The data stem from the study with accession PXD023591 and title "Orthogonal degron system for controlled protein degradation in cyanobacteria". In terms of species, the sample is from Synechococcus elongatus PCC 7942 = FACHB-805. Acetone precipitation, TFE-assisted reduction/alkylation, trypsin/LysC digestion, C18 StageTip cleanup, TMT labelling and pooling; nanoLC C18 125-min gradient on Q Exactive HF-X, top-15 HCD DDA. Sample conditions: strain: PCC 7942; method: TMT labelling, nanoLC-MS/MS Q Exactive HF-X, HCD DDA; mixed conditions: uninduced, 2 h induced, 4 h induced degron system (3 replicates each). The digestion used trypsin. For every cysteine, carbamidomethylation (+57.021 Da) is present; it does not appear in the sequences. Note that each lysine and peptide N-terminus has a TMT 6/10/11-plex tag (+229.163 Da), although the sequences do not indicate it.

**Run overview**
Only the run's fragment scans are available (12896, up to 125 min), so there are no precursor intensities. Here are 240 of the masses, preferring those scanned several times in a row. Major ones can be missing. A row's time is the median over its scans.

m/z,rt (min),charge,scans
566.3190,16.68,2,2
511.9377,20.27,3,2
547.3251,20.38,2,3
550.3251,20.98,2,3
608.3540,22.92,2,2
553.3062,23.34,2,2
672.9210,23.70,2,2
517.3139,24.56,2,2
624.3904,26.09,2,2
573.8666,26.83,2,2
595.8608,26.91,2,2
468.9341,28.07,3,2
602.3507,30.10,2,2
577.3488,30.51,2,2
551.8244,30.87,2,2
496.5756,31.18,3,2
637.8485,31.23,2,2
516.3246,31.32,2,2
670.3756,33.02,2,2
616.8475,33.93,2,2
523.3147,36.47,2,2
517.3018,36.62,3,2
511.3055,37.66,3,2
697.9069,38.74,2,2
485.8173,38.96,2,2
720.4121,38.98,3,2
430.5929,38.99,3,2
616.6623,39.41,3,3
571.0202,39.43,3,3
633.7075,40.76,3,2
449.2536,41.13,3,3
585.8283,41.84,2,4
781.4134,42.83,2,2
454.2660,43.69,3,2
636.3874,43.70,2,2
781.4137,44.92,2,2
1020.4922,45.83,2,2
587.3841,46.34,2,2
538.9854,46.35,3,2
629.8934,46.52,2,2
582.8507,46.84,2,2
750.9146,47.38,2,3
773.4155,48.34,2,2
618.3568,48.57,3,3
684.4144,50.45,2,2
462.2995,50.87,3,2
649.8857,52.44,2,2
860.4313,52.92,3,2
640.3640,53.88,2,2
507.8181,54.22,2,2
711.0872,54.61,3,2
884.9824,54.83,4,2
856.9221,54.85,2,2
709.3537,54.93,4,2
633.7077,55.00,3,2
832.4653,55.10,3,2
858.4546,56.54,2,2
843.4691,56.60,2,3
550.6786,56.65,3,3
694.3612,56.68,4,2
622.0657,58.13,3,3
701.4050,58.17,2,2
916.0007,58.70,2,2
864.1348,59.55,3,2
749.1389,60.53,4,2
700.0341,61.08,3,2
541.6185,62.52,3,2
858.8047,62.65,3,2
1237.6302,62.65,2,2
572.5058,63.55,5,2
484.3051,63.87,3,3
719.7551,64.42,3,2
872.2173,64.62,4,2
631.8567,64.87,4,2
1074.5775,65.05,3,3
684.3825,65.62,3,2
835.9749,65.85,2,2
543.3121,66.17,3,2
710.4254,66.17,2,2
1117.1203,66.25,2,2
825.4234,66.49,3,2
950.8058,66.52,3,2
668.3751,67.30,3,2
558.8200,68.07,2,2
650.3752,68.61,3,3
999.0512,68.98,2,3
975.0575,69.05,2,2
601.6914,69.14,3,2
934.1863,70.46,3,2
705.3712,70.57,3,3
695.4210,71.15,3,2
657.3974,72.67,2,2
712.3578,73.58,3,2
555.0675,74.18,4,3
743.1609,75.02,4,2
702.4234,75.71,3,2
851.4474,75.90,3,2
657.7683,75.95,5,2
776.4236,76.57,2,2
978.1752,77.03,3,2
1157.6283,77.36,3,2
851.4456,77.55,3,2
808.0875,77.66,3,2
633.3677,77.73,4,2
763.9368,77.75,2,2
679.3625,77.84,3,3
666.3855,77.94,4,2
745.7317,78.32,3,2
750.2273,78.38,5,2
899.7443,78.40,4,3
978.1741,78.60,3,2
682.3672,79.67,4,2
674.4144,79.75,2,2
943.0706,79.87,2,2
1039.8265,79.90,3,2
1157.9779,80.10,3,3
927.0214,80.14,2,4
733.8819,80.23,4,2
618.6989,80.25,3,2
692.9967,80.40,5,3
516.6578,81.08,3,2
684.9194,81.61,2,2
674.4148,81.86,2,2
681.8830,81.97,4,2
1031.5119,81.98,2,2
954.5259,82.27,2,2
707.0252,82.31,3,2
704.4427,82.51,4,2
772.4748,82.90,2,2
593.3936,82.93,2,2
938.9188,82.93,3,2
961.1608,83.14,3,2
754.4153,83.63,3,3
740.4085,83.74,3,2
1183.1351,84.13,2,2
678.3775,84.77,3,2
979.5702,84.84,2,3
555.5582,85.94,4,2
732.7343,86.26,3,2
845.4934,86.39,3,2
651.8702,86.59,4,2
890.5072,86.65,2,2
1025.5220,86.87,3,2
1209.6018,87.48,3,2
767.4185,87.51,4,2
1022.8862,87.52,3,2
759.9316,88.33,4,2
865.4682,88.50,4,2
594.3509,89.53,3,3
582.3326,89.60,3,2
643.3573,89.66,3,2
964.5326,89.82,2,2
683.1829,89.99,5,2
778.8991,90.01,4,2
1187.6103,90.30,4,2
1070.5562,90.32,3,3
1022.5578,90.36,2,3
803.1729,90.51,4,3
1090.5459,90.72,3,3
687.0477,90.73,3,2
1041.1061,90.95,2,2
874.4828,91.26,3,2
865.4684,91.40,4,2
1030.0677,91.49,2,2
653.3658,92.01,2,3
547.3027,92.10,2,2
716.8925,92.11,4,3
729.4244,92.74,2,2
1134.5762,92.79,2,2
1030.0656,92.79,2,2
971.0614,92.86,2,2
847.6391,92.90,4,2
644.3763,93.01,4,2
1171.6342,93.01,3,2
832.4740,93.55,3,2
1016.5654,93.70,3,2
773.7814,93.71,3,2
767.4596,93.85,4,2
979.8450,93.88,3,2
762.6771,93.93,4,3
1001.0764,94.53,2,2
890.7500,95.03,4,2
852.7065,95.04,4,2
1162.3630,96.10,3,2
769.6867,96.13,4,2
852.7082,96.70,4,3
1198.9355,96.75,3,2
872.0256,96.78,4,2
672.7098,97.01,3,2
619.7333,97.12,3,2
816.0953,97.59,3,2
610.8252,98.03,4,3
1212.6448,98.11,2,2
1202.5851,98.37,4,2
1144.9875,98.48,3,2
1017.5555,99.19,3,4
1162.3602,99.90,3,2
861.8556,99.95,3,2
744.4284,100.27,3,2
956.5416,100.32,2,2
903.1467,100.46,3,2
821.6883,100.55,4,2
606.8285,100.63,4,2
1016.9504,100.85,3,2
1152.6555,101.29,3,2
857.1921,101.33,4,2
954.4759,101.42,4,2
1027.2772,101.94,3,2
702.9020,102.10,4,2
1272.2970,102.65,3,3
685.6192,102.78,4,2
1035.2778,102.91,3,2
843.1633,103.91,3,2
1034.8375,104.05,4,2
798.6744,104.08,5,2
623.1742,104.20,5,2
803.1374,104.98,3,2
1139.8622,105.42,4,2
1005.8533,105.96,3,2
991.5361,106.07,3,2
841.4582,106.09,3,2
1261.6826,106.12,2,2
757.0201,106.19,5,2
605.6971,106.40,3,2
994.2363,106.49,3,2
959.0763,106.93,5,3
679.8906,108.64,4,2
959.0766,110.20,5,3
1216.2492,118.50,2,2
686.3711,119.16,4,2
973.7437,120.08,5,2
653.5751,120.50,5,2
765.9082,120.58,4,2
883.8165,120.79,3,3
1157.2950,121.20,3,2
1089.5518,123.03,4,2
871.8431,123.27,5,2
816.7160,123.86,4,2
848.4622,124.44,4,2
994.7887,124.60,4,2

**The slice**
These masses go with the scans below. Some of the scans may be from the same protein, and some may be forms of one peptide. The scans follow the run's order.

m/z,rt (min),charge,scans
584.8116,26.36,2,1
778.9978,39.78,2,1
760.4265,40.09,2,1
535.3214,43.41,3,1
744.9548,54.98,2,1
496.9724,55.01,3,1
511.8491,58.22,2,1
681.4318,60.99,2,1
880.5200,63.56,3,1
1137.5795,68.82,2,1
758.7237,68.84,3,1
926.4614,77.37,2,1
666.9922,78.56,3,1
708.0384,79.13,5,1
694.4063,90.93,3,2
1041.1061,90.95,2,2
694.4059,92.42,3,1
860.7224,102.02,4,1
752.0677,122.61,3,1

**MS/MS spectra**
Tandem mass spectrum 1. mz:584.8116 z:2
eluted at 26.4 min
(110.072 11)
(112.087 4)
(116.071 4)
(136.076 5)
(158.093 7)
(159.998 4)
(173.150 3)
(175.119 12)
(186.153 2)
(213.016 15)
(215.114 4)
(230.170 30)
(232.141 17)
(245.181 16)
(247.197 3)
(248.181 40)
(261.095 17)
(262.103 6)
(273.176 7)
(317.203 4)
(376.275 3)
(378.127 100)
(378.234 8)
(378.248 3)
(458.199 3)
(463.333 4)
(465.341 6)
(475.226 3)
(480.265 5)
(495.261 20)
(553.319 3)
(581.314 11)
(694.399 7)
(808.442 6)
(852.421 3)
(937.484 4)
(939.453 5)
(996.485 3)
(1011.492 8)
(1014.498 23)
Marked peaks: R-NH3 immonium 112.087, Y immonium 136.076, y1-NH3 158.093, y1 175.119, y2-NH3 215.114, intact tag 230.170, y2 232.141, b1 317.203, y4-NH3 458.199, y4 475.226, b2 480.265, a3 553.319, b3 581.314, b4 694.399, b5 808.442, y7 852.421, b6 937.484
Peptide matches:
1) SYTLNEGR | 99%

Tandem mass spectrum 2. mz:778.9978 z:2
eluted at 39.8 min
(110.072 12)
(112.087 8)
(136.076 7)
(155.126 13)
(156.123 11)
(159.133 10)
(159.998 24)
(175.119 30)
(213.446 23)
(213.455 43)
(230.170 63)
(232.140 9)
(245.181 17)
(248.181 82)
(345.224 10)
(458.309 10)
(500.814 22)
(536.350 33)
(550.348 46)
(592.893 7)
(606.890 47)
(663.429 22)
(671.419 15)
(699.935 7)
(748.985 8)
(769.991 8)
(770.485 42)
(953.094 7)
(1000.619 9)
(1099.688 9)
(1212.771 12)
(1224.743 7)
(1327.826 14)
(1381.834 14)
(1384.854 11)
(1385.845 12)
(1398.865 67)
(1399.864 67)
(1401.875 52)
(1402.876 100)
Marked peaks: R-NH3 immonium 112.087, y1 175.119, intact tag 230.170, y2 232.140, y3 345.224, y4 458.309, b5^2+ 500.814, b6^2+ 550.348, b7^2+ 606.890, b8^2+ 663.429, y6 671.419, precursor-H2O^2+ 769.991, precursor-NH3^2+ 770.485, b5 1000.619, b6 1099.688, b7 1212.771
Peptide matches:
1) GLKENVIIGR | 99%

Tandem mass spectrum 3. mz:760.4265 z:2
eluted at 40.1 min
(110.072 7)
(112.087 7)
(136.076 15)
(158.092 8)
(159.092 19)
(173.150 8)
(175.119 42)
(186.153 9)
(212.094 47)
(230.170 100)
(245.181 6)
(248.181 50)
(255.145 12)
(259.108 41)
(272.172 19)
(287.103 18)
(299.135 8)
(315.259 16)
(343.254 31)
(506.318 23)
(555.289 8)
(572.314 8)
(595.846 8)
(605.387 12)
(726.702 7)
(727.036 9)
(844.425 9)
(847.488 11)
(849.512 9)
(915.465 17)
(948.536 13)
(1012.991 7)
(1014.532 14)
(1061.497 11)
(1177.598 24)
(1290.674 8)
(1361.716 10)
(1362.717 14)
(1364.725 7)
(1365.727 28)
Marked peaks: R-NH3 immonium 112.087, Y immonium 136.076, y1-NH3 158.092, y1 175.119, intact tag 230.170, internal PNS 299.135, a1 315.259, b1 343.254, b2 506.318, y5-NH3 555.289, y5 572.314, b3 605.387, y8 844.425, b6 847.488, y9 915.465, b7 948.536, y10 1014.532, y11 1177.598
Peptide matches:
1) LYVAGNTPNSVR | 99%

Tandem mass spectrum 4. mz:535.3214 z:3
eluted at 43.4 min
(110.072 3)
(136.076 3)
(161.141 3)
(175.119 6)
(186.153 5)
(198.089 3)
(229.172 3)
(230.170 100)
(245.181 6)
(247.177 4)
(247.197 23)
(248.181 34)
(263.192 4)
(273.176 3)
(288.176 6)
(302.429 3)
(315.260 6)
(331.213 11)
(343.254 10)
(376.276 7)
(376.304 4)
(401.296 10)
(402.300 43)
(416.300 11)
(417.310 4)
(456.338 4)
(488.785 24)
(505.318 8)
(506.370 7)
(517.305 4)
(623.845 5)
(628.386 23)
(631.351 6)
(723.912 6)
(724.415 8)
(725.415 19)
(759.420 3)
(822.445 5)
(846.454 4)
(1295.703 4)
Marked peaks: intact tag 230.170, a1 315.260, y3^2+ 331.213, b1 343.254, y1 376.276, b2 456.338, y6^2+ 488.785, y2 505.318, b4 628.386, y9^2+ 631.351, y4-NH3 759.420, y5-NH3 846.454
Peptide matches:
1) IIGDLSDREK | 99%

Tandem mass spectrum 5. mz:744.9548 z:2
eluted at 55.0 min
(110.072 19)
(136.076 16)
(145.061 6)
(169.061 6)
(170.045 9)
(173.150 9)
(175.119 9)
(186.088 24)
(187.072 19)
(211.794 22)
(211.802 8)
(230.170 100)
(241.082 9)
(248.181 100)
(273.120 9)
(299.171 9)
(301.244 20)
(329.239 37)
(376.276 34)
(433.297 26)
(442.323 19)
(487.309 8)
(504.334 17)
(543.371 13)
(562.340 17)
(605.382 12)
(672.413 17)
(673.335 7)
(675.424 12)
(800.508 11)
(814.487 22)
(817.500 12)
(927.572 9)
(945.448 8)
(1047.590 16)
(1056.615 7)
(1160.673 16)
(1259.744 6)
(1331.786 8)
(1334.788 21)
Marked peaks: intact tag 230.170, a1 301.244, b1 329.239, y1 376.276, y2 433.297, b2 442.323, b3 543.371, y3 562.340, b4 672.413, y4 675.424, b6 814.487, y6 817.500, b7 927.572, y8 1047.590, b8 1056.615, y9 1160.673
Peptide matches:
1) VLTEAAIEGK | 99%

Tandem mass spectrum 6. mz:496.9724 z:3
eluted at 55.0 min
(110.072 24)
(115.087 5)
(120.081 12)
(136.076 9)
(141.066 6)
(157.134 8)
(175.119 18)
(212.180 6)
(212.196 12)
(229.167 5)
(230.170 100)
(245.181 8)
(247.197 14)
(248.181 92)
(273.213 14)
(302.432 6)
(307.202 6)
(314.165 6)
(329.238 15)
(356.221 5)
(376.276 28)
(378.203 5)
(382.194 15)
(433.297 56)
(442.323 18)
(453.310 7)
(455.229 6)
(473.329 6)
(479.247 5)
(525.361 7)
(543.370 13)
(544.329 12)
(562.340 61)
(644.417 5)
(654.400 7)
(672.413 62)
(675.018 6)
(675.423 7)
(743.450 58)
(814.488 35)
Same neutral mass as scan 5, at another charge and at about the same time. Shared peaks include that scan's b2, b3, b4, b6, y1, y2, y3 and y4.
Marked peaks: intact tag 230.170, b1 329.238, y1 376.276, y2 433.297, b2 442.323, b3-H2O 525.361, b3 543.370, y3-H2O 544.329, y3 562.340, a4 644.417, b4-H2O 654.400, b4 672.413, y4 675.423, b5 743.450, b6 814.488
Peptide matches:
1) VLTEAAIEGK | 99%

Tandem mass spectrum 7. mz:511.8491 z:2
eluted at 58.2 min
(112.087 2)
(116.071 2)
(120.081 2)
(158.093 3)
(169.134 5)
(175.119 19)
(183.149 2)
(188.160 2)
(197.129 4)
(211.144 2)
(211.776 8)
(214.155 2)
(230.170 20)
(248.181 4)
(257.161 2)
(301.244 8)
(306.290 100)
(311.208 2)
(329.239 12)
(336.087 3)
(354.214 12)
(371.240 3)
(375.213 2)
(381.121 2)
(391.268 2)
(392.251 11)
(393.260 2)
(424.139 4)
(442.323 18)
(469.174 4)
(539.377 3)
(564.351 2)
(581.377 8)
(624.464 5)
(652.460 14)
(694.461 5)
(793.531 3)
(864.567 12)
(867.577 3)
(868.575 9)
Marked peaks: R-NH3 immonium 112.087, y1-NH3 158.093, y1 175.119, intact tag 230.170, y2-NH3 257.161, a1 301.244, b1 329.239, y3-NH3 354.214, y3 371.240, b2 442.323, b3 539.377, y5-NH3 564.351, y5 581.377, a4 624.464, b4 652.460, y6 694.461
Peptide matches:
1) VLPLPVR | 98%

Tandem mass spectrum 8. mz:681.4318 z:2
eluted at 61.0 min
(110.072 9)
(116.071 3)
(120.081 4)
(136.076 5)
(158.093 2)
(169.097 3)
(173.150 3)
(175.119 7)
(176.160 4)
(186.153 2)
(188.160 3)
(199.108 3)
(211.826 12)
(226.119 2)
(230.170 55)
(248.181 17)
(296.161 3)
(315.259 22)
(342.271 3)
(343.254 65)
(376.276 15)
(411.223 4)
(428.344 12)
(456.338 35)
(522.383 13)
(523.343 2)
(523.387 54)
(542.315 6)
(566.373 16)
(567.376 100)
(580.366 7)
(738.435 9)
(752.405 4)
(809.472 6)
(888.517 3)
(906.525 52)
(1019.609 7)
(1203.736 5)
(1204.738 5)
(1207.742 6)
Marked peaks: F immonium 120.081, internal PA 169.097, internal PAG 226.119, intact tag 230.170, a1 315.259, b1 343.254, y1 376.276, a2 428.344, b2 456.338, y2 523.343, y3 580.366, y5 738.435, y6 809.472, y7-H2O 888.517, y7 906.525, y8 1019.609
Peptide matches:
1) LIPAGTGFK | 99%

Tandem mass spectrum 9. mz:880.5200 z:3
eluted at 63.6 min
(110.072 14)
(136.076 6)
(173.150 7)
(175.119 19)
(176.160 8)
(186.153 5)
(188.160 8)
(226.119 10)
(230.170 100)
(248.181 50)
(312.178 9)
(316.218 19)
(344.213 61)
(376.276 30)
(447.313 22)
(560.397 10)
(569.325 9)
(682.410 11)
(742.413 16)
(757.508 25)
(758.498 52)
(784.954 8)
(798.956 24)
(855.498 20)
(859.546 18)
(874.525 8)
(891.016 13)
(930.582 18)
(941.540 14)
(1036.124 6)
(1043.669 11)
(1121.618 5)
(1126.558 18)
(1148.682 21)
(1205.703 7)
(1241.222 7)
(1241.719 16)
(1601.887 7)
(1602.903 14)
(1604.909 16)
Marked peaks: internal PQ 226.119, intact tag 230.170, a1 316.218, b1 344.213, y1 376.276, y2 447.313, y3 560.397, b3 569.325, b4 682.410, b9^2+ 742.413, y10^2+ 757.508, y5 758.498, b10^2+ 798.956, b11^2+ 855.498, y6 859.546, precursor-H2O^3+ 874.525, b12^2+ 891.016, y7 930.582, b13^2+ 941.540, y15^2+ 1036.124, y8 1043.669, b8 1126.558, y17^2+ 1148.682
Peptide matches:
1) NPQLAEEDKILATPTLAK | 99%

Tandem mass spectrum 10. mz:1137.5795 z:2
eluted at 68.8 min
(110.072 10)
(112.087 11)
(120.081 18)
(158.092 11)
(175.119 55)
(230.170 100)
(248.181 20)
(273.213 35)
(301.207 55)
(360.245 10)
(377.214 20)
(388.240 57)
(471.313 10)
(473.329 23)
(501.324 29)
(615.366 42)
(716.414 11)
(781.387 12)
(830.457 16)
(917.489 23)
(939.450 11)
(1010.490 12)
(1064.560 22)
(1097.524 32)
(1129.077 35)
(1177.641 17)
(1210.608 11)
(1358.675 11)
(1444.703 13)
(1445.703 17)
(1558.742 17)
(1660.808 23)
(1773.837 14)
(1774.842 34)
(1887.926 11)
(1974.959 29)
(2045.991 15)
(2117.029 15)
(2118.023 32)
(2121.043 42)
Marked peaks: R-NH3 immonium 112.087, F immonium 120.081, y1-NH3 158.092, y1 175.119, intact tag 230.170, a1 273.213, b1 301.207, a2 360.245, y3 377.214, b2 388.240, a3 473.329, b3 501.324, b4 615.366, b5 716.414, y6 781.387, b6 830.457, b7 917.489, y8 939.450, y9 1010.490, b8 1064.560, y10 1097.524, precursor-NH3^2+ 1129.077, b9 1177.641, y11 1210.608, y13 1444.703, y13 13C 1445.703, y14 1558.742, y16 1773.837
Peptide matches:
1) ASLNTNSFISAASFQETTR | 99%

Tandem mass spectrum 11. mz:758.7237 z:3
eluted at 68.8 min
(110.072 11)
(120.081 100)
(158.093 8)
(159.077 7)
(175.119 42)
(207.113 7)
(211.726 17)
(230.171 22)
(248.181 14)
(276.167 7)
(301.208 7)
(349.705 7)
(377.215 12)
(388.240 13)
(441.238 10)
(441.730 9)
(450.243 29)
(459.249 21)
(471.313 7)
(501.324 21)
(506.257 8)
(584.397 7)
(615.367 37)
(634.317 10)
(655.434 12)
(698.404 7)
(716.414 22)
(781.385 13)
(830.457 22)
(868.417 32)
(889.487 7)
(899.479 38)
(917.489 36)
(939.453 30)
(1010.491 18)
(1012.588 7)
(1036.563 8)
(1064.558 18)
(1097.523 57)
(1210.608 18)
The same neutral mass as scan 10, in a different charge state and at about the same time. Shared peaks include scan 10's b8, y1, y3, y6, y8, y9, y10 and y11.
Marked peaks: F immonium 120.081, y1-NH3 158.093, internal SA 159.077, y1 175.119, intact tag 230.171, y2 276.167, b1 301.208, y3 377.215, b2 388.240, b3 501.324, y4 506.257, b4 615.367, y5 634.317, b5-H2O 698.404, b5 716.414, y6 781.385, b6 830.457, y7 868.417, b7-H2O 899.479, b7 917.489, y8 939.453, y9 1010.491, a8 1036.563, b8 1064.558, y10 1097.523, y11 1210.608
Peptide matches:
1) ASLNTNSFISAASFQETTR | 99%

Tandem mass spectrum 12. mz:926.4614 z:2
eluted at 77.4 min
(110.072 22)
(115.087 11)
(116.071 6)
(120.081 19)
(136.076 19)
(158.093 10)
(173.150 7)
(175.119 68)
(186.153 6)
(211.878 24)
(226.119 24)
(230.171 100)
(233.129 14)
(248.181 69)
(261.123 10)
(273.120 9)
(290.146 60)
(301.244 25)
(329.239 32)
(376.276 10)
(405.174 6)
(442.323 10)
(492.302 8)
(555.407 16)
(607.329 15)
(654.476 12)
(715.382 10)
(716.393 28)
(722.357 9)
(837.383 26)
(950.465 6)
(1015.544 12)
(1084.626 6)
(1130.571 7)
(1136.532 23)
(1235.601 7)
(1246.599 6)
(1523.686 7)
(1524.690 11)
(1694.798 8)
Marked peaks: Y immonium 136.076, y1-NH3 158.093, y1 175.119, intact tag 230.171, y2-NH3 273.120, y2 290.146, a1 301.244, b1 329.239, y3 405.174, b2 492.302, b3 607.329, y6 716.393, b4 722.357, b5 837.383, b6 950.465, y9 1015.544, y10 1130.571, b8 1136.532, b9 1235.601, y13 1523.686, y13 13C 1524.690
Peptide matches:
1) VYDDDLADVVIDDR | 99%

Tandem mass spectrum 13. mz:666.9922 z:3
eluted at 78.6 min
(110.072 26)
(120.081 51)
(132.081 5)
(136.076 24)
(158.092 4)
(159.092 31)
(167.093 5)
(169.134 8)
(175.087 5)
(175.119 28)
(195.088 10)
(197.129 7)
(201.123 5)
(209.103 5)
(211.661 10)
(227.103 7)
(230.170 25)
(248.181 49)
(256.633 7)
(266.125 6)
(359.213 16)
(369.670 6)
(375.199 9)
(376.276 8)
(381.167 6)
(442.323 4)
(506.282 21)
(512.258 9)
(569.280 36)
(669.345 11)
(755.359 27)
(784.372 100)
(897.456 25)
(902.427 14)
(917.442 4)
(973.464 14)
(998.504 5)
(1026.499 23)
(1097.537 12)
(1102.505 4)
Marked peaks: H immonium 110.072, F immonium 120.081, Y immonium 136.076, y1-NH3 158.092, W immonium 159.092, internal GH-CO 167.093, y1 175.119, internal GH 195.088, internal HA 209.103, intact tag 230.170, y4^2+ 256.633, internal GHA 266.125, b1 359.213, y6-NH3^2+ 369.670, y3 375.199, internal WGH 381.167, b2 506.282, y4 512.258, y5 569.280, b3 669.345, y6 755.359, b4 784.372, b5 897.456, y7 902.427, y8 973.464, a6 998.504, b6 1026.499, b7 1097.537, y9 1102.505
Peptide matches:
1) EFYDLEAFWGHAER | 99%

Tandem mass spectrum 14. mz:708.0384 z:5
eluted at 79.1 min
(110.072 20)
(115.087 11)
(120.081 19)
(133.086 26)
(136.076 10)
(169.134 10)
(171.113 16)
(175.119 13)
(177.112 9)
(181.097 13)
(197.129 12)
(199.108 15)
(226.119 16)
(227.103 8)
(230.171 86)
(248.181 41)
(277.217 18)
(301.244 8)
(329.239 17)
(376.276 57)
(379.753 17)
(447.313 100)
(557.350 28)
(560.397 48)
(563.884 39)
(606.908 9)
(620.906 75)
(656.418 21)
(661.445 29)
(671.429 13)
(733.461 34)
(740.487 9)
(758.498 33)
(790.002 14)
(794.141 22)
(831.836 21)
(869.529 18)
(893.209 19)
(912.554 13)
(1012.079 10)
Against scan 9, this peptide measures about 896.62 Da heavier. Recurring here: that scan's y1, y2, y3 and y5.
Marked peaks: internal TP-CO 171.113, internal TP-H2O 181.097, internal TP 199.108, internal PQ 226.119, intact tag 230.171, a1 301.244, b1 329.239, y1 376.276, y5^2+ 379.753, y2 447.313, b3 557.350, y3 560.397, b6^2+ 563.884, b7^2+ 620.906, b4 656.418, y4 661.445, b9^2+ 733.461, y5-H2O 740.487, y5 758.498, b10^2+ 790.002, b15^3+ 794.141, b16^3+ 831.836, b17^3+ 869.529, b18^3+ 893.209, b14^2+ 1012.079
Peptide matches:
1) VIDVLKNPQLAEEDKILATPTLAK | 99%

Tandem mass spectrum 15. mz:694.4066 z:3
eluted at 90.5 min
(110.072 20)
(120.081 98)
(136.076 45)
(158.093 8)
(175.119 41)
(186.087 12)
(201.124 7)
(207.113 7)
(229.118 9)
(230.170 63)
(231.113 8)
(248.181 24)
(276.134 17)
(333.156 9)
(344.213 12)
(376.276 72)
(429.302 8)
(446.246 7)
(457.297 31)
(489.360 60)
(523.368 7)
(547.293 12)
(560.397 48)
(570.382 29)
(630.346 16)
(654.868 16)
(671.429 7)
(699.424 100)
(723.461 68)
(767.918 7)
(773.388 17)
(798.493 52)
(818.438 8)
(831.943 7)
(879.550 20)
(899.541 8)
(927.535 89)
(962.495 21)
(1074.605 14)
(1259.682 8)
Marked peaks: F immonium 120.081, Y immonium 136.076, internal QG-CO 158.093, internal QG 186.087, internal EV-CO 201.124, internal EV 229.118, intact tag 230.170, internal FQ 276.134, internal FQG 333.156, b1 344.213, y1 376.276, a2 429.302, b2 457.297, y2 489.360, y3 560.397, b3 570.382, a4 671.429, b4 699.424, y4 723.461, b5 798.493, y6 879.550, a6 899.541, b6 927.535, b7 1074.605, b9 1259.682
Peptide matches:
1) NILEVEFQGVYALK | 99%

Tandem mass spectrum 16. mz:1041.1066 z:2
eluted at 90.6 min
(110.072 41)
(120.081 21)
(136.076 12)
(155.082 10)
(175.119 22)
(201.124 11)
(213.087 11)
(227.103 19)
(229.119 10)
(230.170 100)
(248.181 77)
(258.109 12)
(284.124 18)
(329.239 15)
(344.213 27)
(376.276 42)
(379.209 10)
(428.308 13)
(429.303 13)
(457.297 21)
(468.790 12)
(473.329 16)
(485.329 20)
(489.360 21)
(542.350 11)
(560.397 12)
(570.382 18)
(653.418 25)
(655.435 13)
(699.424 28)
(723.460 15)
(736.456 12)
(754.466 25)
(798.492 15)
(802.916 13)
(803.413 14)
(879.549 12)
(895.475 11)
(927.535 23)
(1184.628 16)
The same neutral mass as scan 15, at another charge and at about the same time. Recurring here: that scan's b4, b5, b6, y1, y2, y3, y4 and y6.
Marked peaks: F immonium 120.081, Y immonium 136.076, intact tag 230.170, b1 344.213, y1 376.276, a2 429.303, b2 457.297, y2 489.360, y3 560.397, b3 570.382, b4 699.424, y4 723.460, b5 798.492, y6 879.549, b6 927.535
Peptide matches:
1) NILEVEFQGVYALK | 99%

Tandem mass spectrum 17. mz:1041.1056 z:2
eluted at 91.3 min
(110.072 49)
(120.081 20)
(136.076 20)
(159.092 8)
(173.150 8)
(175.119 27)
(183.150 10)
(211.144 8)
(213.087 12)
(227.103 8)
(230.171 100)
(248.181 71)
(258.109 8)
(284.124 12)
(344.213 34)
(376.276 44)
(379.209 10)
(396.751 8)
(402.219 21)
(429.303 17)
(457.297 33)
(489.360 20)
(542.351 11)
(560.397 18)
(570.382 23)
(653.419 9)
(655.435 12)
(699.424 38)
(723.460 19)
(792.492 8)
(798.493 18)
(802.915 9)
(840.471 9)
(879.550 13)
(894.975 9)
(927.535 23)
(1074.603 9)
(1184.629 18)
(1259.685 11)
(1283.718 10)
Same neutral mass as scan 15, in a different charge state. The peaks in common include that scan's b6, b7, b9, y1, y2, y3, y4 and y6.
Marked peaks: F immonium 120.081, Y immonium 136.076, intact tag 230.171, b1 344.213, y1 376.276, a2 429.303, b2 457.297, y2 489.360, y3 560.397, b3 570.382, b4 699.424, y4 723.460, b5 798.493, y6 879.550, b6 927.535, b7 1074.603, b9 1259.685, y9 1283.718
Peptide matches:
1) NILEVEFQGVYALK | 99%

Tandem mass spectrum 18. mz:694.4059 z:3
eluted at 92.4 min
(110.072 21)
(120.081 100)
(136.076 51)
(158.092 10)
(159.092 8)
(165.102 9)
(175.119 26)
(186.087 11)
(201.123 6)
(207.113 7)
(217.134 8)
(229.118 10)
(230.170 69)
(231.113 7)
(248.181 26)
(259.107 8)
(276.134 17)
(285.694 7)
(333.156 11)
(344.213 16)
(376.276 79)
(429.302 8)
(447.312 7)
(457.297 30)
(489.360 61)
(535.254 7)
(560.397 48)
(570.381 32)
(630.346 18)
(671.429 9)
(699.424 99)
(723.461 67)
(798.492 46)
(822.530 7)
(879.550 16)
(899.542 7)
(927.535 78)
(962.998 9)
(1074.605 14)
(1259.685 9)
The same neutral mass as scan 17, at another charge. The peaks in common include that scan's b6, b7, b9, y1, y2, y3, y4 and y6.
Marked peaks: F immonium 120.081, Y immonium 136.076, internal QG-CO 158.092, internal QG 186.087, internal EV-CO 201.123, internal EV 229.118, intact tag 230.170, internal FQ 276.134, internal FQG 333.156, b1 344.213, y1 376.276, a2 429.302, b2 457.297, y2 489.360, y3 560.397, b3 570.381, a4 671.429, b4 699.424, y4 723.461, b5 798.492, y5 822.530, y6 879.550, a6 899.542, b6 927.535, b7 1074.605, b9 1259.685
Peptide matches:
1) NILEVEFQGVYALK | 99%

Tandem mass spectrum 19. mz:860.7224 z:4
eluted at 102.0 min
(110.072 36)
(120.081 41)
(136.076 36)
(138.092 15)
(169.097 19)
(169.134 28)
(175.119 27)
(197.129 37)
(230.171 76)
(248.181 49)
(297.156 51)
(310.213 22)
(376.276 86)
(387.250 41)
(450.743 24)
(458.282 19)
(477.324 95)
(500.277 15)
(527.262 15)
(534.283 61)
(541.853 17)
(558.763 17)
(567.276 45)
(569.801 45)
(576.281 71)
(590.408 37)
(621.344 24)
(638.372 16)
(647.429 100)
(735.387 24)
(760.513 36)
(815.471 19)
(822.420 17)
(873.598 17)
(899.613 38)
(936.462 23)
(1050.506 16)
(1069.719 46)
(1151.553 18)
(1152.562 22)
Marked peaks: F immonium 120.081, Y immonium 136.076, internal AP 169.097, internal PV-CO 169.134, internal PV 197.129, intact tag 230.171, internal PAQ 297.156, internal PVL 310.213, y1 376.276, b2 458.282, y2 477.324, y3 590.408, b3 621.344, y4 647.429, b4 735.387, y5 760.513, b5 822.420, y6 873.598, b6 936.462, b7 1050.506, y8 1069.719, b8 1151.553, b8 13C 1152.562
Peptide matches:
1) EVYNSNNTMALTGMAPAQFTPVLLGITK | 90%

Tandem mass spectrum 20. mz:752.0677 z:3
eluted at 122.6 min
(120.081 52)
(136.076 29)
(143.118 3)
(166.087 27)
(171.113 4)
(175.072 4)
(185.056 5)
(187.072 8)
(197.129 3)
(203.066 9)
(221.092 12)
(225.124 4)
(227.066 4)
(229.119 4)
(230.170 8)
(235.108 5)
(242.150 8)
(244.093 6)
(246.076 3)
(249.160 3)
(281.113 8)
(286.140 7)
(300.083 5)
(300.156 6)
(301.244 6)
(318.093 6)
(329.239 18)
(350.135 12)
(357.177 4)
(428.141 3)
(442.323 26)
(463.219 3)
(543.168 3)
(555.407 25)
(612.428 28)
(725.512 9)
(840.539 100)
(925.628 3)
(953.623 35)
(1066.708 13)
Marked peaks: F immonium 120.081, Y immonium 136.076, internal IG-CO 143.118, y1 166.087, internal IG 171.113, internal DS-CO 175.072, internal DS-H2O 185.056, internal GE 187.072, internal DS 203.066, internal YG 221.092, internal LD 229.119, intact tag 230.170, internal LQ 242.150, internal QD 244.093, y2 281.113, internal GLD 286.140, internal DSD-H2O 300.083, internal GEL 300.156, a1 301.244, internal DSD 318.093, b1 329.239, internal YGE 350.135, internal LQD 357.177, b2 442.323, internal LYGE 463.219, b3 555.407, b4 612.428, b5 725.512, b6 840.539, a7 925.628, b7 953.623, b8 1066.708
Peptide matches:
1) VLIGLDLLYGELQDSDDF | 90%

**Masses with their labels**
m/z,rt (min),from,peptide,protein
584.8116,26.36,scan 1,SYTLNEGR,rpoC2
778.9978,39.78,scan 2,GLKENVIIGR,rpoC2
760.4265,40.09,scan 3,LYVAGNTPNSVR,kaiB
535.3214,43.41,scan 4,IIGDLSDREK,kaiB
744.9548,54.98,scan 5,VLTEAAIEGK,rpoC2
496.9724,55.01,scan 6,VLTEAAIEGK,rpoC2
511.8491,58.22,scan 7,VLPLPVR,kaiB
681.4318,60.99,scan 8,LIPAGTGFK,rpoC2
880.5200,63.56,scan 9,NPQLAEEDKILATPTLAK,kaiB
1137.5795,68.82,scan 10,ASLNTNSFISAASFQETTR,rpoC2
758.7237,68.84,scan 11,ASLNTNSFISAASFQETTR,rpoC2
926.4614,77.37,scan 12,VYDDDLADVVIDDR,rpoC2
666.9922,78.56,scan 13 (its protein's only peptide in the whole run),EFYDLEAFWGHAER,rsfS (rests on one peptide)
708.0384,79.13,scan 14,VIDVLKNPQLAEEDKILATPTLAK,kaiB
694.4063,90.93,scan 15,NILEVEFQGVYALK,kaiB
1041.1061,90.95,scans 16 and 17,NILEVEFQGVYALK,kaiB
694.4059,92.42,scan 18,NILEVEFQGVYALK,kaiB
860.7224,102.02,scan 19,EVYNSNNTMALTGMAPAQFTPVLLGITK,rpoC2
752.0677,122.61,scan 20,VLIGLDLLYGELQDSDDF,kaiB

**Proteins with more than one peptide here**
- Scans 1, 2, 5, 6, 8, 10, 11, 12 and 19: 7 peptides of DNA-directed RNA polymerase subunit beta' (rpoC2, Q31N15). These scans cover residues 1157-1213, 1219-1237, 1255-1268 and 1272-1279 of its 1318 residues.
- Scans 3, 4, 7, 9, 14, 15, 16, 17, 18 and 20: 7 peptides of Circadian clock oscillator protein KaiB (kaiB, Q79PF5). These scans cover residues 11-22, 29-73 and 75-102 of its 102 residues.